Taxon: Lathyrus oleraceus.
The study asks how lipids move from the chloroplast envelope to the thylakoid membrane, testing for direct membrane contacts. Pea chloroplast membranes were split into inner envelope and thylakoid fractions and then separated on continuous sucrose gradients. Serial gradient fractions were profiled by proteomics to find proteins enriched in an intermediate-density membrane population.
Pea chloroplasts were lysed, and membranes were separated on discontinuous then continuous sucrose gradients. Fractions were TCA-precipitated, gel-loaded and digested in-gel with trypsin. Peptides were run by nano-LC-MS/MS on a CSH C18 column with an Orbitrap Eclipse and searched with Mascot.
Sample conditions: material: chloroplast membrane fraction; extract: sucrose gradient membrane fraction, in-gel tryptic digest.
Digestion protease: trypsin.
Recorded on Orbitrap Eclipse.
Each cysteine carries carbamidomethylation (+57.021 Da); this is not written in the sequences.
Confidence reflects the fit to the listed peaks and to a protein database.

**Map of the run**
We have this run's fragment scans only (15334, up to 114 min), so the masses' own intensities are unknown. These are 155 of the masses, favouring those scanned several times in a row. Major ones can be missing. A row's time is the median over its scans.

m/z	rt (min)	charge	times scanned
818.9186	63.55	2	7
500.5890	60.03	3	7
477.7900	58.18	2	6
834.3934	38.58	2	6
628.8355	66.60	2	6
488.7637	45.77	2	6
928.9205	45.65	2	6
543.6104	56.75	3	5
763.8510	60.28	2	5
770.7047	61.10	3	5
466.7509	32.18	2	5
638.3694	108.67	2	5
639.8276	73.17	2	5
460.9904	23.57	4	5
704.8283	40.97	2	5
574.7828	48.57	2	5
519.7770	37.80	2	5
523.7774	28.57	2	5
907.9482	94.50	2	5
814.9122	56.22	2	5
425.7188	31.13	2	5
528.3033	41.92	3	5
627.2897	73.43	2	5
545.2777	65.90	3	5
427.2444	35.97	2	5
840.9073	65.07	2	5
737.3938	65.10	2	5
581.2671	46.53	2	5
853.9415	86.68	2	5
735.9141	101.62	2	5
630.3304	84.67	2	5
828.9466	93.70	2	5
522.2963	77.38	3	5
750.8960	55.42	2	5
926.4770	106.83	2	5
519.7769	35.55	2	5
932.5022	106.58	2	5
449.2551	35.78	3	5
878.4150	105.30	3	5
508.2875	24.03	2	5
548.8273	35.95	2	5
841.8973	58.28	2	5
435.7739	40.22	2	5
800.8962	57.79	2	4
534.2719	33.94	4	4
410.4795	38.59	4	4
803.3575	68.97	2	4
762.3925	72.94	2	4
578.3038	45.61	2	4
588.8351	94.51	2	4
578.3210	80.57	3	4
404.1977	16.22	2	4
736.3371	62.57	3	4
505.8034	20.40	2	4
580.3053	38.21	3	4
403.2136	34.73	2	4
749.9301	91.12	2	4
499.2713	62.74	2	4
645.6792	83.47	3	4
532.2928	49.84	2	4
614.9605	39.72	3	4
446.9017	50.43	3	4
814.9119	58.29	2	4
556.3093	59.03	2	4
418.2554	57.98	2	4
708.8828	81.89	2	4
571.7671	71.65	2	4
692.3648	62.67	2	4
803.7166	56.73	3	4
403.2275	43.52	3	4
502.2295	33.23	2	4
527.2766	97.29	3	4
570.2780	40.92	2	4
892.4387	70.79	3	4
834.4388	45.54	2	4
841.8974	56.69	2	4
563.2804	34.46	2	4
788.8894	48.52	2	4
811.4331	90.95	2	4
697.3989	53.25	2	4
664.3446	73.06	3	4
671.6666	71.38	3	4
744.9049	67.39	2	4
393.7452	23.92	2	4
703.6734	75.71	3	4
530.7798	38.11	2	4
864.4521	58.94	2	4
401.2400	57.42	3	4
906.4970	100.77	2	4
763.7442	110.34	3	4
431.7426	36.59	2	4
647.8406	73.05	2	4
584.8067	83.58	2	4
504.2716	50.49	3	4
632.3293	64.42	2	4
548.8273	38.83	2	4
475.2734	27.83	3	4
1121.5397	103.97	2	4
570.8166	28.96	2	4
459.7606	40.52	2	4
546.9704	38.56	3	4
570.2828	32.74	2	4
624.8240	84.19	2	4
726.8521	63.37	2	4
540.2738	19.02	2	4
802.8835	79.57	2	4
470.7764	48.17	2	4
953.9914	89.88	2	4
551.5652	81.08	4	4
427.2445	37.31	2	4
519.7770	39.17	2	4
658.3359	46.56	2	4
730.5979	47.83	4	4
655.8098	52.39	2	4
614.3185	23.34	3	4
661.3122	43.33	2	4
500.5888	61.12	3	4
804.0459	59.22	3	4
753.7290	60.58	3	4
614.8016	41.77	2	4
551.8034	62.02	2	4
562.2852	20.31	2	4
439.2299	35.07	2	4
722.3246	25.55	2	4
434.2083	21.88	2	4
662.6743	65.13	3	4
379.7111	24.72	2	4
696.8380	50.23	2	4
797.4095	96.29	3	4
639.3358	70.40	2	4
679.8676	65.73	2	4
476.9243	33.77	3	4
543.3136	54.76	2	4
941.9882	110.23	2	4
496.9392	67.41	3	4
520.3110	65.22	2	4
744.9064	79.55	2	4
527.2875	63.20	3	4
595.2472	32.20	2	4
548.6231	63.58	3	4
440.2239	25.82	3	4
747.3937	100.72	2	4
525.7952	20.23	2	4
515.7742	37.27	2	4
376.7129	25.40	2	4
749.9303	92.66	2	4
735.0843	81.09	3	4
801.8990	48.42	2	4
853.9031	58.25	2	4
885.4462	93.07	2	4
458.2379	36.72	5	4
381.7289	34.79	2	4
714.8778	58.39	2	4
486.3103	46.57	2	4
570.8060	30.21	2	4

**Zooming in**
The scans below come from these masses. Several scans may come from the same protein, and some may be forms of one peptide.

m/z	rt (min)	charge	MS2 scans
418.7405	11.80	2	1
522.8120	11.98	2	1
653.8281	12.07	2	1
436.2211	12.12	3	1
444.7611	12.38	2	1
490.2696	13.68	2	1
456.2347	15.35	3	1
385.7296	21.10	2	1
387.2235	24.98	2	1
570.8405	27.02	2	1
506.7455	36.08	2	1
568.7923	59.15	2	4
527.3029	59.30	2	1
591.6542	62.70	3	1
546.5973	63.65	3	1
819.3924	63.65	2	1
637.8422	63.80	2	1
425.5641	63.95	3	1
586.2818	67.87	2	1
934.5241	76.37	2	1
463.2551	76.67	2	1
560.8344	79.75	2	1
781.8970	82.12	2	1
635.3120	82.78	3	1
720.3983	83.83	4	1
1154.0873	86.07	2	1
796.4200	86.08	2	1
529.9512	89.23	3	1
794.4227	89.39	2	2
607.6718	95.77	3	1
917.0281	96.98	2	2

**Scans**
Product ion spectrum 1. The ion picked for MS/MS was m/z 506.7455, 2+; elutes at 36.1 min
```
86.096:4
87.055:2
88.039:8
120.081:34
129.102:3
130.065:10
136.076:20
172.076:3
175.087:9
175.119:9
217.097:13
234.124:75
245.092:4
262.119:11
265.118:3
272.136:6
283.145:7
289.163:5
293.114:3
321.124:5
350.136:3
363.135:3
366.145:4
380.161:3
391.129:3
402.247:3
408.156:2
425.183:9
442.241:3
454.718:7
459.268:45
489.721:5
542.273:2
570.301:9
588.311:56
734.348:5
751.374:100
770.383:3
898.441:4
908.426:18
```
Fragment matches: 86.096: Imm-L/I | 87.055: a1 | 120.081: Imm-F | 136.076: Imm-Y | 175.119: y1 | 234.124: a2 | 245.092: b2-NH3 | 262.119: b2 | 265.118: YE-CO internal | 272.136: y2-NH3 | 289.163: y2 | 293.114: YE internal | 350.136: YEG internal | 402.247: y3 | 408.156: b3-NH3 | 425.183: b3 | 442.241: y4-NH3 | 459.268: y4 | 570.301: y5-H2O | 588.311: y5 | 734.348: y6-NH3 | 751.374: y6 | 898.441: y7
Leading candidate: NFYEGINR (0.99)
Source protein: Nuclear transport factor 2 domain-containing protein (KIW84_035797, A0A9D4Y338)

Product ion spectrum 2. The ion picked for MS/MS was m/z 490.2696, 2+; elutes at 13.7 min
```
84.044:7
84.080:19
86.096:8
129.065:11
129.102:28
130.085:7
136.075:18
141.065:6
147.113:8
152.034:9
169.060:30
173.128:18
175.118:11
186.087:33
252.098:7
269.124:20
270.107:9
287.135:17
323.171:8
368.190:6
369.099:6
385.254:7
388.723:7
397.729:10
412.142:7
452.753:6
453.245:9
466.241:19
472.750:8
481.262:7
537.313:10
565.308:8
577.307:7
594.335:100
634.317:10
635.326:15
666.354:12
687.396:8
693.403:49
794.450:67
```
Fragment matches: 84.044: Imm-Q-NH3 | 84.080: Imm-K-NH3 | 129.102: y1-H2O | 130.085: y1-NH3 | 147.113: y1 | 169.060: b2-NH3 | 186.087: b2 | 269.124: b3-H2O | 270.107: b3-NH3 | 287.135: b3 | 368.190: b4-H2O | 388.723: y7-H2O^2 | 397.729: y7^2 | 452.753: y8-H2O^2 | 453.245: y8-NH3^2 | 481.262: prec-H2O^2 | 537.313: y4 | 577.307: y5-NH3 | 594.335: y5 | 693.403: y6 | 794.450: y7
Leading candidate: GQTVGSFRK (0.99)
Source protein: Protoporphyrinogen oxidase (KIW84_064321, A0A9D5A5Z7)

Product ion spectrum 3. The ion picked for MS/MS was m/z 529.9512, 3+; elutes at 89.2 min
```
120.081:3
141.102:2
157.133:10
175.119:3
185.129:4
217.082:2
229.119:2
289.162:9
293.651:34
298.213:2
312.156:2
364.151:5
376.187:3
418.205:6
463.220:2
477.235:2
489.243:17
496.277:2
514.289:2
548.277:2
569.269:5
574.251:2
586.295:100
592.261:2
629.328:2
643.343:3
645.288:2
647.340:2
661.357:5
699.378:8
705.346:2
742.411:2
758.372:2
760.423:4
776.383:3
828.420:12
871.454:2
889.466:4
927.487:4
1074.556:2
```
Fragment matches: 120.081: Imm-F | 157.133: a2 | 175.119: y1 | 185.129: b2 | 217.082: SE internal | 229.119: VE internal | 289.162: y2 | 293.651: y5^2 | 298.213: b3 | 364.151: SEF internal | 376.187: EFV internal | 418.205: y3 | 463.220: SEFV internal | 477.235: LSEF internal | 489.243: y4 | 496.277: b5-H2O | 514.289: b5 | 569.269: y5-NH3 | 586.295: y5 | 643.343: b6-H2O | 661.357: b6 | 699.378: y6 | 742.411: b7-H2O | 760.423: b7 | 828.420: y7 | 871.454: b8-H2O | 889.466: b8 | 927.487: y8 | 1074.556: y9
Leading candidate: ALLSEFVEIPAENR (0.99)
Source protein: ATP-dependent zinc metalloprotease FTSH 2 (KIW84_072256, A0A9D4ZU44)

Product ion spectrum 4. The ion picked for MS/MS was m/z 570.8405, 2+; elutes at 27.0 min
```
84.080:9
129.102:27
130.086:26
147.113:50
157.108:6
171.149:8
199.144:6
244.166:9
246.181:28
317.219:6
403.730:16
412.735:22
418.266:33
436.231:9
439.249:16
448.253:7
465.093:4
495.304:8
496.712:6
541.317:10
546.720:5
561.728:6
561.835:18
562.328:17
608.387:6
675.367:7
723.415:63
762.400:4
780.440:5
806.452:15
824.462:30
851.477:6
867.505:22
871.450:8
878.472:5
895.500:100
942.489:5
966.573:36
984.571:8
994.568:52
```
Fragment matches: 84.080: Imm-K-NH3 | 129.102: y1-H2O | 130.086: y1-NH3 | 147.113: y1 | 246.181: y2 | 317.219: y3 | 403.730: b7-H2O^2 | 412.735: b7^2 | 418.266: y4 | 439.249: b8-H2O^2 | 448.253: b8^2 | 495.304: b4 | 561.835: prec-H2O^2 | 562.328: prec-NH3^2 | 608.387: b5 | 723.415: b6 | 806.452: b7-H2O | 824.462: b7 | 867.505: a8 | 878.472: b8-NH3 | 895.500: b8 | 966.573: a9 | 984.571: y9 | 994.568: b9
Leading candidate: RPIQLDTAVK (0.99)
Source protein: Transmembrane protein (KIW84_053393, A0A9D4WT45)

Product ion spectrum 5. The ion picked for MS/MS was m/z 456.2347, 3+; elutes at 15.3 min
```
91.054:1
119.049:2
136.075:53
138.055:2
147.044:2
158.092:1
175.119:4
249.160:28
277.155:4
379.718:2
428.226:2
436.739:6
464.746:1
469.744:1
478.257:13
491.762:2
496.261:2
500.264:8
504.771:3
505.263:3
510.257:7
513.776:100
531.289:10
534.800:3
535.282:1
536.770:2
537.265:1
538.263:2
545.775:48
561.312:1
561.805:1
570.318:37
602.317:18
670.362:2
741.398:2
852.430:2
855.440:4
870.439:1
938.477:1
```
Fragment matches: 136.075: Imm-Y | 158.092: y1-NH3 | 175.119: y1 | 249.160: a2 | 277.155: b2 | 379.718: y7^2 | 428.226: y8-NH3^2 | 436.739: y8^2 | 478.257: y9-CH4SO^2 | 510.257: y9^2 | 513.776: y10-CH4SO^2 | 531.289: y5 | 536.770: y10-H2O^2 | 537.265: y10-NH3^2 | 545.775: y10^2 | 570.318: y11-CH4SO^2 | 602.317: y11^2 | 670.362: y6-NH3 | 741.398: y7-NH3 | 855.440: y8-NH3
Leading candidate: YLAM[Oxidation]NARPTASR (0.99)
Source protein: Protein RETICULATA-RELATED 1, chloroplastic (KIW84_056920, A0A9D5ALS9)

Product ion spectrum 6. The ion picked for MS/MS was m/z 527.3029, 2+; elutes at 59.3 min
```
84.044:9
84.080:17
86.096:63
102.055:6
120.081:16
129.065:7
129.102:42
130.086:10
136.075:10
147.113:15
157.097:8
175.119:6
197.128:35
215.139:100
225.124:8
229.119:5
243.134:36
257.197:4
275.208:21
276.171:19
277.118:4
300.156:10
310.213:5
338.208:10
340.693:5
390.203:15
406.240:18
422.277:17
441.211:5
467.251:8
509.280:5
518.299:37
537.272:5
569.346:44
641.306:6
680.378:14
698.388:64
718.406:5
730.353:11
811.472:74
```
Fragment matches: 84.044: Imm-E-H2O | 84.080: Imm-K-NH3 | 86.096: Imm-L/I | 102.055: a1 | 120.081: Imm-F | 129.102: y1-H2O | 130.086: y1-NH3 | 147.113: y1 | 215.139: a2 | 225.124: b2-H2O | 243.134: b2 | 257.197: y2-H2O | 275.208: y2 | 276.171: FK internal | 277.118: EF internal | 338.208: b3-H2O | 340.693: y5-H2O^2 | 390.203: IEF internal | 406.240: y6^2 | 422.277: y3 | 467.251: b4-H2O | 518.299: prec-H2O^2 | 537.272: IEFF internal | 569.346: y4 | 680.378: y5-H2O | 698.388: y5 | 811.472: y6
Leading candidate: EIIEFFKK (0.99)
Source protein: Nuclear transport factor 2 domain-containing protein (KIW84_035797, A0A9D4Y338)

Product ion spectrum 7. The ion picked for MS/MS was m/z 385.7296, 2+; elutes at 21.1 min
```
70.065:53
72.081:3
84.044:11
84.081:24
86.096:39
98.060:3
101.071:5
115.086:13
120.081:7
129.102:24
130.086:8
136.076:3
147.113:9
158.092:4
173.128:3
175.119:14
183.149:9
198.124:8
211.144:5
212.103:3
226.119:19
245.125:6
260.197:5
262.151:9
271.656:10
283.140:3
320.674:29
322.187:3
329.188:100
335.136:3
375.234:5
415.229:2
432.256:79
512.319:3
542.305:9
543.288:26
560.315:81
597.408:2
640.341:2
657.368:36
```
Fragment matches: 70.065: Imm-P | 84.044: Imm-Q-NH3 | 86.096: Imm-L/I | 101.071: Imm-Q | 158.092: y1-NH3 | 175.119: y1 | 183.149: a2 | 198.124: PQ-CO internal | 211.144: b2 | 226.119: PQ internal | 245.125: y2-NH3 | 262.151: y2 | 271.656: y5-H2O^2 | 283.140: PQG internal | 320.674: y6-NH3^2 | 329.188: y6^2 | 375.234: y3 | 415.229: y4-NH3 | 432.256: y4 | 542.305: y5-H2O | 543.288: y5-NH3 | 560.315: y5 | 640.341: y6-NH3 | 657.368: y6
Leading candidate: LPQGLSR (0.99)
Source protein: Protein RETICULATA-RELATED 1, chloroplastic (KIW84_056920, A0A9D5ALS9)

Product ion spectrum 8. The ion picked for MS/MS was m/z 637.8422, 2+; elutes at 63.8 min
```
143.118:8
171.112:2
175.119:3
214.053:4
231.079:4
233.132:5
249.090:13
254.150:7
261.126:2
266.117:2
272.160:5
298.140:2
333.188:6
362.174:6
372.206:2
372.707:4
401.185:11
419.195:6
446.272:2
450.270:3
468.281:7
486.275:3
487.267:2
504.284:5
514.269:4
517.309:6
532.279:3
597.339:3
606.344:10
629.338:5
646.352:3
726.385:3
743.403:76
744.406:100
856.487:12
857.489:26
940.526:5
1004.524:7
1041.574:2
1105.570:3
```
Fragment matches: 143.118: a2 | 171.112: b2 | 175.119: y1 | 231.079: TM[Oxidation]-H2O internal | 233.132: M[Oxidation]L-CO internal | 249.090: TM[Oxidation] internal | 254.150: b3-H2O | 261.126: M[Oxidation]L internal | 272.160: b3 | 298.140: PEA internal | 333.188: y3 | 362.174: LTM[Oxidation] internal | 372.206: y7^2 | 401.185: b4-H2O | 419.195: b4 | 446.272: y4 | 468.281: b5-CH4SO | 504.284: a5 | 514.269: b5-H2O | 517.309: y5 | 532.279: b5 | 629.338: b6 | 646.352: y6 | 726.385: y7-NH3 | 743.403: y7 | 856.487: y8
Leading candidate: GLTM[Oxidation]LPEAISAR (0.99)
Source protein: Protoporphyrinogen oxidase (KIW84_064321, A0A9D5A5Z7)

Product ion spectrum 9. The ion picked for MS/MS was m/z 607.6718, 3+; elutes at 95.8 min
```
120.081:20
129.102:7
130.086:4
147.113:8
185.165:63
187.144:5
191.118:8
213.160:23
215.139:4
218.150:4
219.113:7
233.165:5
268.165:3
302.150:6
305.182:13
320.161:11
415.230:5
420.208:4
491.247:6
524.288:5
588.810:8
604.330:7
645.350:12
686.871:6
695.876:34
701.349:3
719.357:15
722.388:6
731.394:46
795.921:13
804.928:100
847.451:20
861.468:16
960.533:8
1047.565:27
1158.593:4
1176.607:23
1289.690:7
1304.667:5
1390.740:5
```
Fragment matches: 120.081: Imm-F | 129.102: y1-H2O | 130.086: y1-NH3 | 147.113: y1 | 185.165: a2 | 187.144: TL-CO internal | 191.118: FA-CO internal | 213.160: b2 | 215.139: TL internal | 218.150: y2 | 219.113: FA internal | 302.150: FAT-H2O internal | 305.182: y3 | 320.161: FAT internal | 420.208: y4 | 491.247: y5 | 524.288: y10^2 | 588.810: y11^2 | 604.330: y6 | 645.350: y12^2 | 686.871: y13-H2O^2 | 695.876: y13^2 | 701.349: y7-H2O | 719.357: y7 | 722.388: y14-H2O^2 | 731.394: y14^2 | 795.921: y15-H2O^2 | 804.928: y15^2 | 847.451: y8 | 861.468: b8 | 960.533: y9 | 1047.565: y10 | 1158.593: y11-H2O | 1176.607: y11 | 1289.690: y12 | 1390.740: y13
Leading candidate: VLFATLESIKDLADSAK (0.99)
Source protein: AT1G65230-like protein (KIW84_033412, A0A9D4XWK2)

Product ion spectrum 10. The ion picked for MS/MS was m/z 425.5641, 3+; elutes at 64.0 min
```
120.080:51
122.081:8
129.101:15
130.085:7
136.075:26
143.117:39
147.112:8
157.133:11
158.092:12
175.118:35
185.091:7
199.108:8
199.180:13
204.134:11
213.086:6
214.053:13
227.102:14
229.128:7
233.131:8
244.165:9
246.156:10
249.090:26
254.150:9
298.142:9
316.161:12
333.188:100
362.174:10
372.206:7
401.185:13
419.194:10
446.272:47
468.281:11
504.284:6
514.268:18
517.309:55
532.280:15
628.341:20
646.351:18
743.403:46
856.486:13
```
The same neutral mass as scan 8, in a different charge state and at about the same time. Recurring here: scan 8's y1, y3, y4, y5, y6, y7, y7^2 and y8.
Fragment matches: 143.117: a2 | 158.092: y1-NH3 | 175.118: y1 | 199.108: PE-CO internal | 227.102: PE internal | 229.128: y2-NH3 | 244.165: a3 | 246.156: y2 | 249.090: TM[Oxidation] internal | 254.150: b3-H2O | 298.142: PEA internal | 316.161: y3-NH3 | 333.188: y3 | 362.174: LTM[Oxidation] internal | 372.206: y7^2 | 401.185: b4-H2O | 419.194: b4 | 446.272: y4 | 468.281: b5-CH4SO | 504.284: a5 | 514.268: b5-H2O | 517.309: y5 | 532.280: b5 | 628.341: y6-H2O | 646.351: y6 | 743.403: y7 | 856.486: y8
Leading candidate: GLTM[Oxidation]LPEAISAR (0.99)
Source protein: Protoporphyrinogen oxidase (KIW84_064321, A0A9D5A5Z7)

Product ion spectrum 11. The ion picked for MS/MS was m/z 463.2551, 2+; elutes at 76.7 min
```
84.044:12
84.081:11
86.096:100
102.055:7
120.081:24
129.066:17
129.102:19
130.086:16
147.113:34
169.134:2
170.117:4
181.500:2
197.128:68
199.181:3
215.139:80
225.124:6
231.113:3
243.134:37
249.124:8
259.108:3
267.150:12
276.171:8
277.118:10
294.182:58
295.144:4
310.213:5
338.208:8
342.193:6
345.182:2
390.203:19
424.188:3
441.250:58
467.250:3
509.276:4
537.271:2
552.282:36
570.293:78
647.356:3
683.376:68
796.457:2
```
Against scan 6, this peptide measures about 128.10 Da lighter. The peaks in common include scan 6's b2 and y1. Shifted by that mass, divided by the ion's charge: that scan's y3 to 294.182 (y2 here), y4 to 441.250 (y3 here), y5 to 570.293 (y4 here), y6 to 683.376 (y5 here), y6^2 to 342.193 (y5^2 here).
Fragment matches: 84.044: Imm-E-H2O | 84.081: Imm-K-NH3 | 86.096: Imm-L/I | 102.055: a1 | 120.081: Imm-F | 129.102: y1-H2O | 130.086: y1-NH3 | 147.113: y1 | 215.139: a2 | 225.124: b2-H2O | 243.134: b2 | 249.124: EF-CO internal | 259.108: EF-H2O internal | 267.150: FF-CO internal | 276.171: y2-H2O | 277.118: EF internal | 294.182: y2 | 295.144: FF internal | 338.208: b3-H2O | 342.193: y5^2 | 390.203: IEF internal | 424.188: EFF internal | 441.250: y3 | 467.250: b4-H2O | 537.271: IEFF internal | 552.282: y4-H2O | 570.293: y4 | 683.376: y5 | 796.457: y6
Leading candidate: EIIEFFK (0.99)
Source protein: Nuclear transport factor 2 domain-containing protein (KIW84_035797, A0A9D4Y338)

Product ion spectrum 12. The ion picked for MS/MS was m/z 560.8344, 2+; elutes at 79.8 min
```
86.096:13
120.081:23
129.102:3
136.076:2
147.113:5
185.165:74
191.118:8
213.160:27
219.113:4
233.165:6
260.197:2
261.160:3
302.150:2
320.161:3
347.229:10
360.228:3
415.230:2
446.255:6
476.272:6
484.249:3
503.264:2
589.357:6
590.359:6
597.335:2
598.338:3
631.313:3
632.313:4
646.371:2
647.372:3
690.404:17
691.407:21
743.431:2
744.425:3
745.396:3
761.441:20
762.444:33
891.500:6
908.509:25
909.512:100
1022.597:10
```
Compared with scan 9, this peptide measures about 700.34 Da lighter. The peaks in common include scan 9's b2 and y1. Moved by the same mass: that scan's y9 to 260.197 (y2 here), y10 to 347.229 (y3 here), y11 to 476.272 (y4 here), y12 to 589.357 (y5 here), y13 to 690.404 (y6 here).
Fragment matches: 86.096: Imm-L/I | 120.081: Imm-F | 129.102: y1-H2O | 147.113: y1 | 185.165: a2 | 191.118: FA-CO internal | 213.160: b2 | 219.113: FA internal | 233.165: LF-CO internal | 260.197: y2 | 261.160: LF internal | 302.150: FAT-H2O internal | 320.161: FAT internal | 347.229: y3 | 360.228: b3 | 476.272: y4 | 589.357: y5 | 690.404: y6 | 743.431: y7-H2O | 761.441: y7 | 908.509: y8
Leading candidate: VLFATLESIK (0.99)
Source protein: AT1G65230-like protein (KIW84_033412, A0A9D4XWK2)

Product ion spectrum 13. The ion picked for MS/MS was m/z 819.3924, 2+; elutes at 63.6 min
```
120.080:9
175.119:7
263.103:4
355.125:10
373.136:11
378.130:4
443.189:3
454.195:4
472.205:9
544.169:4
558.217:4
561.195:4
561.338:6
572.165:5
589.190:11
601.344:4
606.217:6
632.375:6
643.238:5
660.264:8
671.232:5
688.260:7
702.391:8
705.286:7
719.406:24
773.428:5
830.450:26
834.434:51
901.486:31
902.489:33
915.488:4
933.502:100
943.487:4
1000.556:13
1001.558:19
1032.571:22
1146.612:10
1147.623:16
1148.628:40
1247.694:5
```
Fragment matches: 120.080: Imm-F | 175.119: y1 | 263.103: b2 | 378.130: b3 | 443.189: DNNV internal | 561.338: y5 | 589.190: b5-NH3 | 606.217: b5 | 632.375: y6 | 688.260: b6-NH3 | 705.286: b6 | 719.406: y7 | 834.434: y8 | 915.488: y9-H2O | 933.502: y9 | 1032.571: y10 | 1146.612: y11
Leading candidate: FDDNNVVDSASTVVR (0.99)
Source protein: Nuclear transport factor 2 domain-containing protein (KIW84_035797, A0A9D4Y338)
Further peaks fit a co-eluting peptide: DSSTVFVAGATGQAGIR, charge 2, m/z 818.92; its peaks: 601.344: y6 | 702.391: y7 | 773.428: y8 | 830.450: y9 | 901.486: y10 | 1000.556: y11 | 1147.623: y12

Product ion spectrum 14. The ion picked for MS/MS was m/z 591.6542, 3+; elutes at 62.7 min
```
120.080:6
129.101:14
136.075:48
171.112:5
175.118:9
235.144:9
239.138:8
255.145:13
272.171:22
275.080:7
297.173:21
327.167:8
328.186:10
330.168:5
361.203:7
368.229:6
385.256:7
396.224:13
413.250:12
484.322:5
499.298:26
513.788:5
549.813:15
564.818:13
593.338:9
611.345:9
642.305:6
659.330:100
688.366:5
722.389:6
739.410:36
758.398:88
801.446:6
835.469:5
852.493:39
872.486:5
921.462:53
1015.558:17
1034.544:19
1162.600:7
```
Fragment matches: 136.075: Imm-Y | 171.112: LG internal | 175.118: y1 | 255.145: y2-NH3 | 272.171: y2 | 275.080: CN internal | 297.173: b6-H2O^2 | 327.167: PTQ internal | 330.168: y5^2 | 361.203: b7-H2O^2 | 368.229: y3-NH3 | 385.256: y3 | 396.224: b4-NH3 | 413.250: b4 | 499.298: y4 | 593.338: b6-H2O | 611.345: b6 | 642.305: y5-NH3 | 659.330: y5 | 722.389: b7-NH3 | 739.410: b7 | 758.398: y6 | 835.469: b8-NH3 | 852.493: b8 | 921.462: y7 | 1015.558: b9 | 1034.544: y8 | 1162.600: y9
Leading candidate: KLGNPTQLYVCNLPR (0.99)
Source protein: RRM domain-containing protein (KIW84_030064, A0A9D5AYW5)

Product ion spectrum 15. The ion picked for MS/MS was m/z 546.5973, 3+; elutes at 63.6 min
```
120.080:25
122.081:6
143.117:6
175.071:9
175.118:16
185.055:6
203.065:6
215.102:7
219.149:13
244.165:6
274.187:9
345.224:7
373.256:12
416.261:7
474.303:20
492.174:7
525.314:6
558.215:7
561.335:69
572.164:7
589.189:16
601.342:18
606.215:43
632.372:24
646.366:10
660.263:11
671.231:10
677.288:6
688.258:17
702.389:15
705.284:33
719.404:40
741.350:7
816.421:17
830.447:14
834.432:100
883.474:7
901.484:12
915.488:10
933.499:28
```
Same neutral mass as scan 13, at another charge and at about the same time. Recurring here: scan 13's b5, b6, y1, y5, y6, y7, y8 and y9.
Fragment matches: 120.080: Imm-F | 175.118: y1 | 215.102: VD internal | 274.187: y2 | 373.256: y3 | 474.303: y4 | 492.174: b4 | 561.335: y5 | 589.189: b5-NH3 | 606.215: b5 | 632.372: y6 | 677.288: a6 | 688.258: b6-NH3 | 705.284: b6 | 719.404: y7 | 816.421: y8-H2O | 834.432: y8 | 915.488: y9-H2O | 933.499: y9
Leading candidate: FDDNNVVDSASTVVR (0.99)
Source protein: Nuclear transport factor 2 domain-containing protein (KIW84_035797, A0A9D4Y338)
Further peaks fit a co-eluting peptide: DSSTVFVAGATGQAGIR, charge 3, m/z 546.28; its peaks: 203.065: b2 | 345.224: y3 | 416.261: y4 | 601.342: y6 | 702.389: y7 | 830.447: y9 | 901.484: y10

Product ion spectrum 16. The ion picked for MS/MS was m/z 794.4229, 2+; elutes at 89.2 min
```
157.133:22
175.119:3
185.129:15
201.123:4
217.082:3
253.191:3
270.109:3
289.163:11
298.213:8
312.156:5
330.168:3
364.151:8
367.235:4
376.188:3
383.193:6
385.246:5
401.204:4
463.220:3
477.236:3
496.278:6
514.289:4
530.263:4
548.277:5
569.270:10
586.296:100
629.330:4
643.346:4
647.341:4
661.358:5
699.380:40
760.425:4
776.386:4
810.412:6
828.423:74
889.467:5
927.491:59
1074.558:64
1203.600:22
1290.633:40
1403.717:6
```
The same neutral mass as scan 3, in a different charge state and at about the same time. Recurring here: scan 3's b8, y1, y2, y5, y6, y7, y8 and y9.
Fragment matches: 157.133: a2 | 175.119: y1 | 185.129: b2 | 201.123: LS internal | 217.082: SE internal | 289.163: y2 | 298.213: b3 | 312.156: LSE-H2O internal | 330.168: LSE internal | 364.151: SEF internal | 367.235: b4-H2O | 376.188: EFV internal | 385.246: b4 | 463.220: SEFV internal | 477.236: LSEF internal | 496.278: b5-H2O | 514.289: b5 | 569.270: y5-NH3 | 586.296: y5 | 643.346: b6-H2O | 661.358: b6 | 699.380: y6 | 760.425: b7 | 810.412: y7-H2O | 828.423: y7 | 889.467: b8 | 927.491: y8 | 1074.558: y9 | 1203.600: y10 | 1290.633: y11 | 1403.717: y12
Leading candidate: ALLSEFVEIPAENR (0.99)
Source protein: ATP-dependent zinc metalloprotease FTSH 2 (KIW84_072256, A0A9D4ZU44)

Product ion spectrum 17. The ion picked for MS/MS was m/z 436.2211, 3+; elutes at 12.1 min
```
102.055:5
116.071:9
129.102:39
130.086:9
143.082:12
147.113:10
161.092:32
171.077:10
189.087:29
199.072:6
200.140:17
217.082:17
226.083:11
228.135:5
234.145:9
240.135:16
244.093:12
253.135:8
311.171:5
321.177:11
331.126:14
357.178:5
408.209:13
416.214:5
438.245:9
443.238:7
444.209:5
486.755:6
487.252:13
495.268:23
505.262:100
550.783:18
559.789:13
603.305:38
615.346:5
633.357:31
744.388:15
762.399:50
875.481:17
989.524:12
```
Fragment matches: 102.055: Imm-E | 129.102: y1-H2O | 130.086: y1-NH3 | 147.113: y1 | 161.092: y3^2 | 171.077: b2-H2O | 189.087: b2 | 199.072: SE-H2O internal | 200.140: NI-CO internal | 217.082: SE internal | 226.083: EN-H2O internal | 228.135: NI internal | 234.145: y2 | 244.093: EN internal | 253.135: y5^2 | 321.177: y3 | 331.126: SEN internal | 357.178: ENI internal | 408.209: y4 | 438.245: y8^2 | 444.209: SENI internal | 486.755: y9-NH3^2 | 487.252: y5-H2O | 495.268: y9^2 | 505.262: y5 | 550.783: y10-H2O^2 | 559.789: y10^2 | 603.305: y11^2 | 615.346: y6-H2O | 633.357: y6 | 744.388: y7-H2O | 762.399: y7 | 875.481: y8 | 989.524: y9
Leading candidate: TSENIEKPSSSK (0.99)
Source protein: Protein RETICULATA-RELATED 1, chloroplastic (KIW84_056920, A0A9D5ALS9)

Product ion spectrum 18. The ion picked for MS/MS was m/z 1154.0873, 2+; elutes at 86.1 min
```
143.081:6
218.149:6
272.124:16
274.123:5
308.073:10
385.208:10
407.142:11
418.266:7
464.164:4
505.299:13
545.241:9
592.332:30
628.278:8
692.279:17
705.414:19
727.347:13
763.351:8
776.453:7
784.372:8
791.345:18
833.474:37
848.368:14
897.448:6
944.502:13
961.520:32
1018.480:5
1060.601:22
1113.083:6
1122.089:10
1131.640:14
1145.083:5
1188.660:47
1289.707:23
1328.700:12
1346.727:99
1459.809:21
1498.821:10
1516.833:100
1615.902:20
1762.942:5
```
Fragment matches: 143.081: b2 | 218.149: y2 | 272.124: b3 | 274.123: LC internal | 308.073: CM[Oxidation] internal | 385.208: b4 | 407.142: CM[Oxidation]V internal | 418.266: y4 | 464.164: CM[Oxidation]VG internal | 505.299: y5 | 545.241: b5 | 592.332: y6 | 628.278: b6-CH4SO | 692.279: b6 | 705.414: y7 | 727.347: b7-CH4SO | 763.351: a7 | 776.453: y8 | 784.372: b8-CH4SO | 791.345: b7 | 833.474: y9 | 848.368: b8 | 897.448: b9-CH4SO | 944.502: y10-NH3 | 1018.480: b10 | 1060.601: y11 | 1122.089: prec-CH4SO^2 | 1131.640: y12 | 1145.083: prec-H2O^2 | 1188.660: y13 | 1289.707: y14 | 1346.727: y15 | 1459.809: y16 | 1498.821: y17-H2O | 1516.833: y17 | 1615.902: y18 | 1762.942: y19
Leading candidate: AAELCM[Oxidation]VGLGTGAVQGALSSSLAK (0.99)
Source protein: Protein RETICULATA-RELATED 1, chloroplastic (KIW84_056920, A0A9D5ALS9)

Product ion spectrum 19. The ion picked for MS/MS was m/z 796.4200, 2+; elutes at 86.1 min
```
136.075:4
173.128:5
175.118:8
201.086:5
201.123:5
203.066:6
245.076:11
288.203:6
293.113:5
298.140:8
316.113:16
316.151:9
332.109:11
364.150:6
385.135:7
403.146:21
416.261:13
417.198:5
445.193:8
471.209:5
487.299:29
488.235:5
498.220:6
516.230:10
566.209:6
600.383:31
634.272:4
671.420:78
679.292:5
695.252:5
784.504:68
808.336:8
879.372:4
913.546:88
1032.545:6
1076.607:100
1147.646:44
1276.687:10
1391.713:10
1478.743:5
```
Fragment matches: 136.075: Imm-Y | 173.128: a2 | 175.118: y1 | 201.086: EA internal | 201.123: b2 | 203.066: SD internal | 245.076: DE internal | 288.203: y2 | 293.113: YE internal | 298.140: b3-H2O | 316.113: DEA internal | 316.151: b3 | 332.109: SDE internal | 364.150: EAY internal | 403.146: SDEA internal | 416.261: y3 | 417.198: a4 | 445.193: b4 | 487.299: y4 | 488.235: a5 | 498.220: b5-H2O | 516.230: b5 | 600.383: y5 | 671.420: y6 | 679.292: b6 | 784.504: y7 | 808.336: b7 | 913.546: y8 | 1076.607: y9 | 1147.646: y10 | 1276.687: y11 | 1391.713: y12 | 1478.743: y13
Leading candidate: LSDEAYEIALAQIR (0.99)
Source protein: ATP-dependent zinc metalloprotease FTSH 2 (KIW84_072256, A0A9D4ZU44)

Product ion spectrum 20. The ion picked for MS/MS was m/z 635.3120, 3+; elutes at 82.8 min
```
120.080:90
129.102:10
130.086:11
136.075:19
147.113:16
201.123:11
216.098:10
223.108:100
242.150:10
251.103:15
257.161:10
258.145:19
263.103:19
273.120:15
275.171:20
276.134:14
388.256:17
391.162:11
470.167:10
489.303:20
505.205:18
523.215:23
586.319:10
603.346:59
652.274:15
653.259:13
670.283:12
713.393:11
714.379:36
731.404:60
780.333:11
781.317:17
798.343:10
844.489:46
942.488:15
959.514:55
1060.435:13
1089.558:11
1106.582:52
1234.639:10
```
Fragment matches: 120.080: Imm-F | 129.102: y1-H2O | 130.086: y1-NH3 | 136.075: Imm-Y | 147.113: y1 | 216.098: NT internal | 223.108: a2 | 242.150: LQ internal | 251.103: b2 | 257.161: y2-H2O | 258.145: y2-NH3 | 263.103: FD internal | 273.120: GNT internal | 275.171: y2 | 276.134: FQ internal | 388.256: y3 | 391.162: QFD internal | 489.303: y4 | 505.205: b5-H2O | 523.215: b5 | 586.319: y5-NH3 | 603.346: y5 | 652.274: b6-H2O | 653.259: b6-NH3 | 670.283: b6 | 713.393: y6-H2O | 714.379: y6-NH3 | 731.404: y6 | 780.333: b7-H2O | 781.317: b7-NH3 | 798.343: b7 | 844.489: y7 | 942.488: y8-NH3 | 959.514: y8 | 1060.435: b9 | 1089.558: y9-NH3 | 1106.582: y9 | 1234.639: y10
Leading candidate: SYGNTFQFDLQNTLQK (0.99)
Source protein: Protein RETICULATA-RELATED 1, chloroplastic (KIW84_056920, A0A9D5ALS9)

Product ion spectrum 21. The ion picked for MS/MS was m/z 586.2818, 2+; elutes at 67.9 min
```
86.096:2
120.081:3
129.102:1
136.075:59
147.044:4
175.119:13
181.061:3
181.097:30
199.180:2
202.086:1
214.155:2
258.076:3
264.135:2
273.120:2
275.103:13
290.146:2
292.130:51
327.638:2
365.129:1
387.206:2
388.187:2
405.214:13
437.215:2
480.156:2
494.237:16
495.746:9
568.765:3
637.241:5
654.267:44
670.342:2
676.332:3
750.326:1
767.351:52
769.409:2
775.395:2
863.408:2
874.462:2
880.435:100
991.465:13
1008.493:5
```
Fragment matches: 86.096: Imm-L/I | 120.081: Imm-F | 136.075: Imm-Y | 175.119: y1 | 264.135: a2 | 273.120: y2-NH3 | 275.103: b2-NH3 | 290.146: y2 | 292.130: b2 | 327.638: y5^2 | 365.129: CGF internal | 387.206: b3-H2O | 388.187: b3-NH3 | 405.214: b3 | 437.215: y3 | 480.156: CGFD internal | 494.237: y4 | 495.746: y8-H2O^2 | 637.241: y5-NH3 | 654.267: y5 | 750.326: y6-NH3 | 767.351: y6 | 863.408: y7-NH3 | 880.435: y7 | 991.465: y8-NH3 | 1008.493: y8
Leading candidate: YQLLCGFDR (0.99)
Source protein: Protein RETICULATA-RELATED 1, chloroplastic (KIW84_056920, A0A9D5ALS9)
Further peaks fit a co-eluting peptide: KDSPLEVIVVNDSGGVK, charge 3, m/z 585.99; its peaks: 670.342: b6 | 769.409: b7 | 775.395: y8 | 874.462: y9

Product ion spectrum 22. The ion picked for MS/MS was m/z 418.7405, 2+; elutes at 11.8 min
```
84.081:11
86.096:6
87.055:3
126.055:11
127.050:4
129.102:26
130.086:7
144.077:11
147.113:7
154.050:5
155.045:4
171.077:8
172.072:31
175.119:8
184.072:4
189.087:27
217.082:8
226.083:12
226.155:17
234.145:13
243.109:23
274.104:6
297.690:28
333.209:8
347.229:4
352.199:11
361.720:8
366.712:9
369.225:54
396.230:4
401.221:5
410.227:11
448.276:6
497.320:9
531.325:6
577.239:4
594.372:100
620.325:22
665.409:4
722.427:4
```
Fragment matches: 84.081: Imm-K-NH3 | 87.055: a1 | 144.077: a2 | 155.045: b2-NH3 | 172.072: b2 | 175.119: y1 | 226.083: b3-NH3 | 226.155: PK internal | 243.109: b3 | 297.690: y5^2 | 333.209: y6^2 | 352.199: y3-NH3 | 361.720: y7^2 | 369.225: y3 | 410.227: prec-NH3^2 | 497.320: y4 | 594.372: y5 | 665.409: y6 | 722.427: y7
Leading candidate: NGAPKPPR (0.99)
Source protein: Protoporphyrinogen oxidase (KIW84_064321, A0A9D5A5Z7)

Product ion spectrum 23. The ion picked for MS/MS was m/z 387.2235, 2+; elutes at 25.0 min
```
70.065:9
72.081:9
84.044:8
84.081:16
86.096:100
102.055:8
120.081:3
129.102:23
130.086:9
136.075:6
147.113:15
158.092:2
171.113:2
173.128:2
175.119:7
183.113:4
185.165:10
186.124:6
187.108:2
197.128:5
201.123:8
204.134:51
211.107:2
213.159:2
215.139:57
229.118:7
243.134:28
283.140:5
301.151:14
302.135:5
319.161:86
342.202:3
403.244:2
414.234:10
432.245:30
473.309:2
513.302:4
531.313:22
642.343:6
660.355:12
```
Fragment matches: 72.081: Imm-V | 84.044: Imm-E-H2O | 84.081: Imm-K-NH3 | 86.096: Imm-L/I | 102.055: Imm-E | 129.102: y1-H2O | 130.086: y1-NH3 | 147.113: y1 | 185.165: VI-CO internal | 186.124: y2-H2O | 187.108: y2-NH3 | 201.123: EV-CO internal | 204.134: y2 | 211.107: EV-H2O internal | 213.159: VI internal | 215.139: a2 | 229.118: EV internal | 243.134: b2 | 301.151: y3-H2O | 302.135: y3-NH3 | 319.161: y3 | 342.202: b3 | 414.234: y4-H2O | 432.245: y4 | 531.313: y5 | 642.343: y6-H2O | 660.355: y6
Leading candidate: LEVIN[Deamidated]GK (0.99)
Source protein: Nuclear transport factor 2 domain-containing protein (KIW84_035797, A0A9D4Y338)

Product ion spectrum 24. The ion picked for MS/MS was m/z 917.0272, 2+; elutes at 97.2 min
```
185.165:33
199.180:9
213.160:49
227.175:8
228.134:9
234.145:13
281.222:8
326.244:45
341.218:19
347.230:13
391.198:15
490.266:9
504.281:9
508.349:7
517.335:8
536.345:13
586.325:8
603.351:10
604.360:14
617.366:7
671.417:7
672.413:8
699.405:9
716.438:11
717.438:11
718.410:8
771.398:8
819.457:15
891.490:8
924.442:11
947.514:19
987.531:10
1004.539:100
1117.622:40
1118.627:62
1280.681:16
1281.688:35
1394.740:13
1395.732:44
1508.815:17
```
Fragment matches: 185.165: a2 | 199.180: LL-CO internal | 213.160: b2 | 227.175: LL internal | 228.134: LN internal | 234.145: y2 | 326.244: b3 | 341.218: LLN internal | 347.230: y3 | 391.198: LNY internal | 504.281: LLNY internal | 517.335: y5 | 536.345: b5-NH3 | 699.405: b6-NH3 | 716.438: b6 | 718.410: y7 | 819.457: y8 | 947.514: y10 | 1004.539: y11 | 1117.622: y12 | 1280.681: y13 | 1394.740: y14
Leading candidate: VLLLNYIGGATNSGILSK (0.99)
Source protein: Protoporphyrinogen oxidase (KIW84_064321, A0A9D5A5Z7)

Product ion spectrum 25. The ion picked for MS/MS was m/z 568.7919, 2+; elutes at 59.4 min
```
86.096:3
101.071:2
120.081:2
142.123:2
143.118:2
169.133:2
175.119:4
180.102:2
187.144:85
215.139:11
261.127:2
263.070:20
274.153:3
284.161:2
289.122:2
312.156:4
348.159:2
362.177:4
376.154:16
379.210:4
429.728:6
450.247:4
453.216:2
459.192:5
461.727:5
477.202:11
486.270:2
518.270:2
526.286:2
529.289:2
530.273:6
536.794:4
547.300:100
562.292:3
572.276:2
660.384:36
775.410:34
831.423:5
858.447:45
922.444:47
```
Fragment matches: 86.096: Imm-L/I | 120.081: Imm-F | 175.119: y1 | 187.144: a2 | 215.139: b2 | 261.127: IM[Oxidation] internal | 263.070: M[Oxidation]D internal | 274.153: y5^2 | 362.177: b3 | 376.154: IM[Oxidation]D internal | 379.210: y3 | 429.728: y8-CH4SO^2 | 450.247: y4 | 453.216: y8-NH3^2 | 459.192: b4-H2O | 461.727: y8^2 | 477.202: b4 | 486.270: y9-CH4SO^2 | 518.270: y9^2 | 526.286: b5-CH4SO | 530.273: y5-NH3 | 536.794: prec-CH4SO^2 | 547.300: y5 | 572.276: b5-H2O | 660.384: y6 | 775.410: y7 | 858.447: y8-CH4SO | 922.444: y8
Leading candidate: TIM[Oxidation]DLPAGFR (0.99)
Source protein: Protein RETICULATA-RELATED 1, chloroplastic (KIW84_056920, A0A9D5ALS9)

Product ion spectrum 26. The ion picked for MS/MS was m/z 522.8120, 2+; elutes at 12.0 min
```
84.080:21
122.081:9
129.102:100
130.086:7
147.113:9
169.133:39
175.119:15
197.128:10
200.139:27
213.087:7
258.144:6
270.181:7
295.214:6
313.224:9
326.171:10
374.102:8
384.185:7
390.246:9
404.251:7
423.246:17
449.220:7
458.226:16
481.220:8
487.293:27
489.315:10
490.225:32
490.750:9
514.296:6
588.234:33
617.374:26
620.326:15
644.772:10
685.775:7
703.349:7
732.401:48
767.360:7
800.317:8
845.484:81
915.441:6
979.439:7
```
Fragment matches: 84.080: Imm-K-NH3 | 175.119: y1 | 200.139: b2 | 295.214: b3-H2O | 313.224: b3 | 390.246: y3 | 423.246: y7^2 | 487.293: y8^2 | 489.315: y4 | 514.296: prec-NH3^2 | 617.374: y5 | 732.401: y6 | 845.484: y7
Leading candidate: AKLDQVSKR (0.99)
Source protein: Tic21 (Q09S70)

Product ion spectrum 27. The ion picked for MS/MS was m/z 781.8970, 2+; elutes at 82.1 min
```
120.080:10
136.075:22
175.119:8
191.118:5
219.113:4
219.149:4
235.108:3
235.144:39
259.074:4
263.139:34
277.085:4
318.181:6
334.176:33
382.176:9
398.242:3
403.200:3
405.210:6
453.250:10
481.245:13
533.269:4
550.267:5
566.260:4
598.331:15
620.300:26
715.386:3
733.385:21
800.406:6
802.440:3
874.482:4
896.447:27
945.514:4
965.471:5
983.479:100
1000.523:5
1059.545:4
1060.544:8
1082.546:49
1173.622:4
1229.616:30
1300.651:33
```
Fragment matches: 120.080: Imm-F | 136.075: Imm-Y | 175.119: y1 | 191.118: AF-CO internal | 219.113: AF internal | 235.108: YA internal | 235.144: a2 | 263.139: b2 | 318.181: AFV internal | 334.176: b3 | 382.176: YAF internal | 405.210: y3 | 453.250: a4 | 481.245: b4 | 533.269: y4 | 620.300: y5 | 733.385: y6 | 896.447: y7 | 965.471: y8-H2O | 983.479: y8 | 1082.546: y9 | 1229.616: y10 | 1300.651: y11
Leading candidate: VYAFVSYLSQTER (0.99)
Source protein: RRM domain-containing protein (KIW84_030064, A0A9D5AYW5)

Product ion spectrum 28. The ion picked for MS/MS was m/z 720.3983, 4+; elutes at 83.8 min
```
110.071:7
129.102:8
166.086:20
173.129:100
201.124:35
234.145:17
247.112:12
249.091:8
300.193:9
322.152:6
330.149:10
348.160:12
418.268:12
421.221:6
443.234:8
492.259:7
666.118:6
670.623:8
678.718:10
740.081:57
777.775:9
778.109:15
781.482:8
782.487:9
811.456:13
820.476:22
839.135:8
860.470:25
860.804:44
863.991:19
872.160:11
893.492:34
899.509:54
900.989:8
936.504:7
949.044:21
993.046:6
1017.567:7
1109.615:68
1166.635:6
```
Fragment matches: 110.071: Imm-H | 129.102: y1-H2O | 173.129: a2 | 201.124: b2 | 234.145: y2 | 247.112: VM[Oxidation] internal | 249.091: M[Oxidation]T internal | 300.193: b3 | 322.152: PSH internal | 330.149: VM[Oxidation]T-H2O internal | 348.160: VM[Oxidation]T internal | 418.268: y4 | 421.221: PSHV internal | 492.259: PSHVA internal | 678.718: y20^3 | 740.081: y22^3 | 777.775: y23^3 | 778.109: y23^3 13C | 811.456: y24^3 | 820.476: y16^2 | 860.470: y25^3 | 860.804: y25^3 13C | 863.991: y17^2 | 893.492: y26^3 | 899.509: y18^2 | 949.044: y19^2 | 1017.567: y20^2 | 1109.615: y22^2
Leading candidate: TVVM[Oxidation]TIPSHVASPLLRPLSSTAADALSK (0.90)
Source protein: Protoporphyrinogen oxidase (KIW84_064321, A0A9D5A5Z7)

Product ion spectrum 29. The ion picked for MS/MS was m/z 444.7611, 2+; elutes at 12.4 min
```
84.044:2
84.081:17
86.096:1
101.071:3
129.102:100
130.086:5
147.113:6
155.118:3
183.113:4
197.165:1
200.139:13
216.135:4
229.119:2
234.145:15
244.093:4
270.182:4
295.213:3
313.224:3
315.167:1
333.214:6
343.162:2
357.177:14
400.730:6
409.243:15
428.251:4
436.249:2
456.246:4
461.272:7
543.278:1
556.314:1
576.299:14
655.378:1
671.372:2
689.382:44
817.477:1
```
Compared with scan 26, this peptide measures about 156.10 Da lighter. The peaks in common include scan 26's b2 and b3. Moved by the same mass: scan 26's y3 to 234.145 (y2 here), y4 to 333.214 (y3 here), y5 to 461.272 (y4 here), y6 to 576.299 (y5 here), y7 to 689.382 (y6 here).
Fragment matches: 84.044: Imm-Q-NH3 | 84.081: Imm-K-NH3 | 86.096: Imm-L/I | 101.071: Imm-Q | 129.102: y1-H2O | 130.086: y1-NH3 | 147.113: y1 | 183.113: b2-NH3 | 200.139: b2 | 216.135: y2-H2O | 229.119: LD internal | 234.145: y2 | 244.093: DQ internal | 295.213: b3-H2O | 313.224: b3 | 315.167: QVS internal | 333.214: y3 | 343.162: DQV internal | 357.177: LDQ internal | 400.730: y7-NH3^2 | 409.243: y7^2 | 428.251: b4 | 436.249: prec-NH3^2 | 456.246: LDQV internal | 461.272: y4 | 556.314: b5 | 576.299: y5 | 655.378: b6 | 671.372: y6-H2O | 689.382: y6 | 817.477: y7
Leading candidate: AKLDQVSK (0.99)
Source protein: Tic21 (Q09S70)

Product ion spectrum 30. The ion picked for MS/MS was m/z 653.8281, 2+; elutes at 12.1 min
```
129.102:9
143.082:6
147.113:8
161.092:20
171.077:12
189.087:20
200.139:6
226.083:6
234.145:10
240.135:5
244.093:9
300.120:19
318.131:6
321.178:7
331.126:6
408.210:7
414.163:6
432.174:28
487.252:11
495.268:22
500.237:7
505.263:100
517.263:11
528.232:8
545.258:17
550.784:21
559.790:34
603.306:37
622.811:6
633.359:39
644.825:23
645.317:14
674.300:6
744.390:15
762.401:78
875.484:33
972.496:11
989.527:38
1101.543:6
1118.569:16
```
Same neutral mass as scan 17, in a different charge state and at about the same time. Recurring here: that scan's y5, y6, y7, y8, y9, y9^2, y10^2 and y11^2.
Fragment matches: 129.102: y1-H2O | 147.113: y1 | 161.092: a2 | 171.077: b2-H2O | 189.087: b2 | 226.083: EN-H2O internal | 234.145: y2 | 244.093: EN internal | 300.120: b3-H2O | 318.131: b3 | 321.178: y3 | 331.126: SEN internal | 408.210: y4 | 414.163: b4-H2O | 432.174: b4 | 487.252: y5-H2O | 495.268: y9^2 | 505.263: y5 | 517.263: a5 | 528.232: b5-NH3 | 545.258: b5 | 550.784: y10-H2O^2 | 559.790: y10^2 | 603.306: y11^2 | 633.359: y6 | 644.825: prec-H2O^2 | 645.317: prec-NH3^2 | 674.300: b6 | 744.390: y7-H2O | 762.401: y7 | 875.484: y8 | 972.496: y9-NH3 | 989.527: y9 | 1101.543: y10-NH3 | 1118.569: y10
Leading candidate: TSENIEKPSSSK (0.99)
Source protein: Protein RETICULATA-RELATED 1, chloroplastic (KIW84_056920, A0A9D5ALS9)

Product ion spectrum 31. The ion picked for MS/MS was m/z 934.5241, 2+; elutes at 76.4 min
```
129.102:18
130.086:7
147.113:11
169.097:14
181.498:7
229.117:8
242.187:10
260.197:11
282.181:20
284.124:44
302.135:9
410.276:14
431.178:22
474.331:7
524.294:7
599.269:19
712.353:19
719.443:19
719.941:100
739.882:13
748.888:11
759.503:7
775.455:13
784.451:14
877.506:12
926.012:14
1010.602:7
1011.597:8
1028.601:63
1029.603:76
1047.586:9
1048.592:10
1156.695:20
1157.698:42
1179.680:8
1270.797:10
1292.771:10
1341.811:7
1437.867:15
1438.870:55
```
Fragment matches: 129.102: y1-H2O | 130.086: y1-NH3 | 147.113: y1 | 169.097: PA internal | 229.117: VE internal | 242.187: y2-H2O | 260.197: y2 | 282.181: PAI internal | 284.124: b3-H2O | 302.135: b3 | 410.276: PAIK internal | 431.178: b4 | 474.331: y4 | 599.269: b6 | 712.353: b7 | 719.443: y14^2 | 759.503: y7 | 926.012: prec-NH3^2 | 1028.601: y10 | 1029.603: y10 13C | 1156.695: y11 | 1437.867: y14
Leading candidate: DSVEPAIKPGDATLTLIK (0.99)
Source protein: Nuclear transport factor 2 domain-containing protein (KIW84_035797, A0A9D4Y338)

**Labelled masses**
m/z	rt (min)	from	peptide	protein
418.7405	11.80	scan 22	NGAPKPPR	Protoporphyrinogen oxidase (A0A9D5A5Z7)
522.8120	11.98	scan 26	AKLDQVSKR	Tic21 (Q09S70)
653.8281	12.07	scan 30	TSENIEKPSSSK	Protein RETICULATA-RELATED 1, chloroplastic (A0A9D5ALS9)
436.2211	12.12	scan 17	TSENIEKPSSSK	Protein RETICULATA-RELATED 1, chloroplastic (A0A9D5ALS9)
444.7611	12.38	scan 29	AKLDQVSK	Tic21 (Q09S70)
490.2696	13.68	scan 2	GQTVGSFRK	Protoporphyrinogen oxidase (A0A9D5A5Z7)
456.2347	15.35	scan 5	YLAM[Oxidation]NARPTASR	Protein RETICULATA-RELATED 1, chloroplastic (A0A9D5ALS9)
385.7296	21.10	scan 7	LPQGLSR	Protein RETICULATA-RELATED 1, chloroplastic (A0A9D5ALS9)
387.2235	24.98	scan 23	LEVIN[Deamidated]GK	Nuclear transport factor 2 domain-containing protein (A0A9D4Y338)
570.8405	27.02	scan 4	RPIQLDTAVK	Transmembrane protein (A0A9D4WT45)
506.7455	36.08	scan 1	NFYEGINR	Nuclear transport factor 2 domain-containing protein (A0A9D4Y338)
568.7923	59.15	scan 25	TIM[Oxidation]DLPAGFR	Protein RETICULATA-RELATED 1, chloroplastic (A0A9D5ALS9)
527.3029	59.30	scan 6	EIIEFFKK	Nuclear transport factor 2 domain-containing protein (A0A9D4Y338)
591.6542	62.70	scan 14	KLGNPTQLYVCNLPR	RRM domain-containing protein (A0A9D5AYW5)
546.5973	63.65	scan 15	FDDNNVVDSASTVVR	Nuclear transport factor 2 domain-containing protein (A0A9D4Y338)
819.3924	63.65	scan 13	FDDNNVVDSASTVVR	Nuclear transport factor 2 domain-containing protein (A0A9D4Y338)
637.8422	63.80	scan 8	GLTM[Oxidation]LPEAISAR	Protoporphyrinogen oxidase (A0A9D5A5Z7)
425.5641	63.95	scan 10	GLTM[Oxidation]LPEAISAR	Protoporphyrinogen oxidase (A0A9D5A5Z7)
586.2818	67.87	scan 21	YQLLCGFDR	Protein RETICULATA-RELATED 1, chloroplastic (A0A9D5ALS9)
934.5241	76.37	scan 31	DSVEPAIKPGDATLTLIK	Nuclear transport factor 2 domain-containing protein (A0A9D4Y338)
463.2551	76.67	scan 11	EIIEFFK	Nuclear transport factor 2 domain-containing protein (A0A9D4Y338)
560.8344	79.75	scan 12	VLFATLESIK	AT1G65230-like protein (A0A9D4XWK2)
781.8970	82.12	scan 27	VYAFVSYLSQTER	RRM domain-containing protein (A0A9D5AYW5)
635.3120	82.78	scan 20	SYGNTFQFDLQNTLQK	Protein RETICULATA-RELATED 1, chloroplastic (A0A9D5ALS9)
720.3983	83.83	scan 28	TVVM[Oxidation]TIPSHVASPLLRPLSSTAADALSK	Protoporphyrinogen oxidase (A0A9D5A5Z7)
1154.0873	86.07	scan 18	AAELCM[Oxidation]VGLGTGAVQGALSSSLAK	Protein RETICULATA-RELATED 1, chloroplastic (A0A9D5ALS9)
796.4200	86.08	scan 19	LSDEAYEIALAQIR	ATP-dependent zinc metalloprotease FTSH 2 (A0A9D4ZU44)
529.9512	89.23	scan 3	ALLSEFVEIPAENR	ATP-dependent zinc metalloprotease FTSH 2 (A0A9D4ZU44)
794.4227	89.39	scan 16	ALLSEFVEIPAENR	ATP-dependent zinc metalloprotease FTSH 2 (A0A9D4ZU44)
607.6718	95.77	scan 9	VLFATLESIKDLADSAK	AT1G65230-like protein (A0A9D4XWK2)
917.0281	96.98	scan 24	VLLLNYIGGATNSGILSK	Protoporphyrinogen oxidase (A0A9D5A5Z7)

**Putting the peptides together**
- Scans 1, 6, 11, 13, 15, 23 and 31: 6 peptides of Nuclear transport factor 2 domain-containing protein (KIW84_035797, A0A9D4Y338). These scans cover residues 67-89, 119-126, 174-180 and 188-205 of its 221 residues.
- Scans 2, 8, 10, 22, 24 and 28: 5 peptides of Protoporphyrinogen oxidase (KIW84_064321, A0A9D5A5Z7). These scans cover residues 265-272, 281-301, 340-367 and 429-446 of its 550 residues.
- Scans 3, 16 and 19: 2 peptides of ATP-dependent zinc metalloprotease FTSH 2 (KIW84_072256, A0A9D4ZU44). These scans cover residues 632-645 and 671-684 of its 695 residues.
- Scans 5, 7, 17, 18, 20, 21, 25 and 30: 7 peptides of Protein RETICULATA-RELATED 1, chloroplastic (KIW84_056920, A0A9D5ALS9). These scans cover residues 188-197, 213-224, 230-236, 305-320, 348-371, 403-411 and 466-477 of its 526 residues.
- Scans 9 and 12: 2 peptides of AT1G65230-like protein (KIW84_033412, A0A9D4XWK2). These scans cover residues 262-278 of its 336 residues.
- Scans 14 and 27: 2 peptides of RRM domain-containing protein (KIW84_030064, A0A9D5AYW5). These scans cover residues 81-95 and 232-244 of its 271 residues.
- Scans 26 and 29: 2 peptides of Tic21 (Q09S70). These scans cover residues 88-96 of its 283 residues.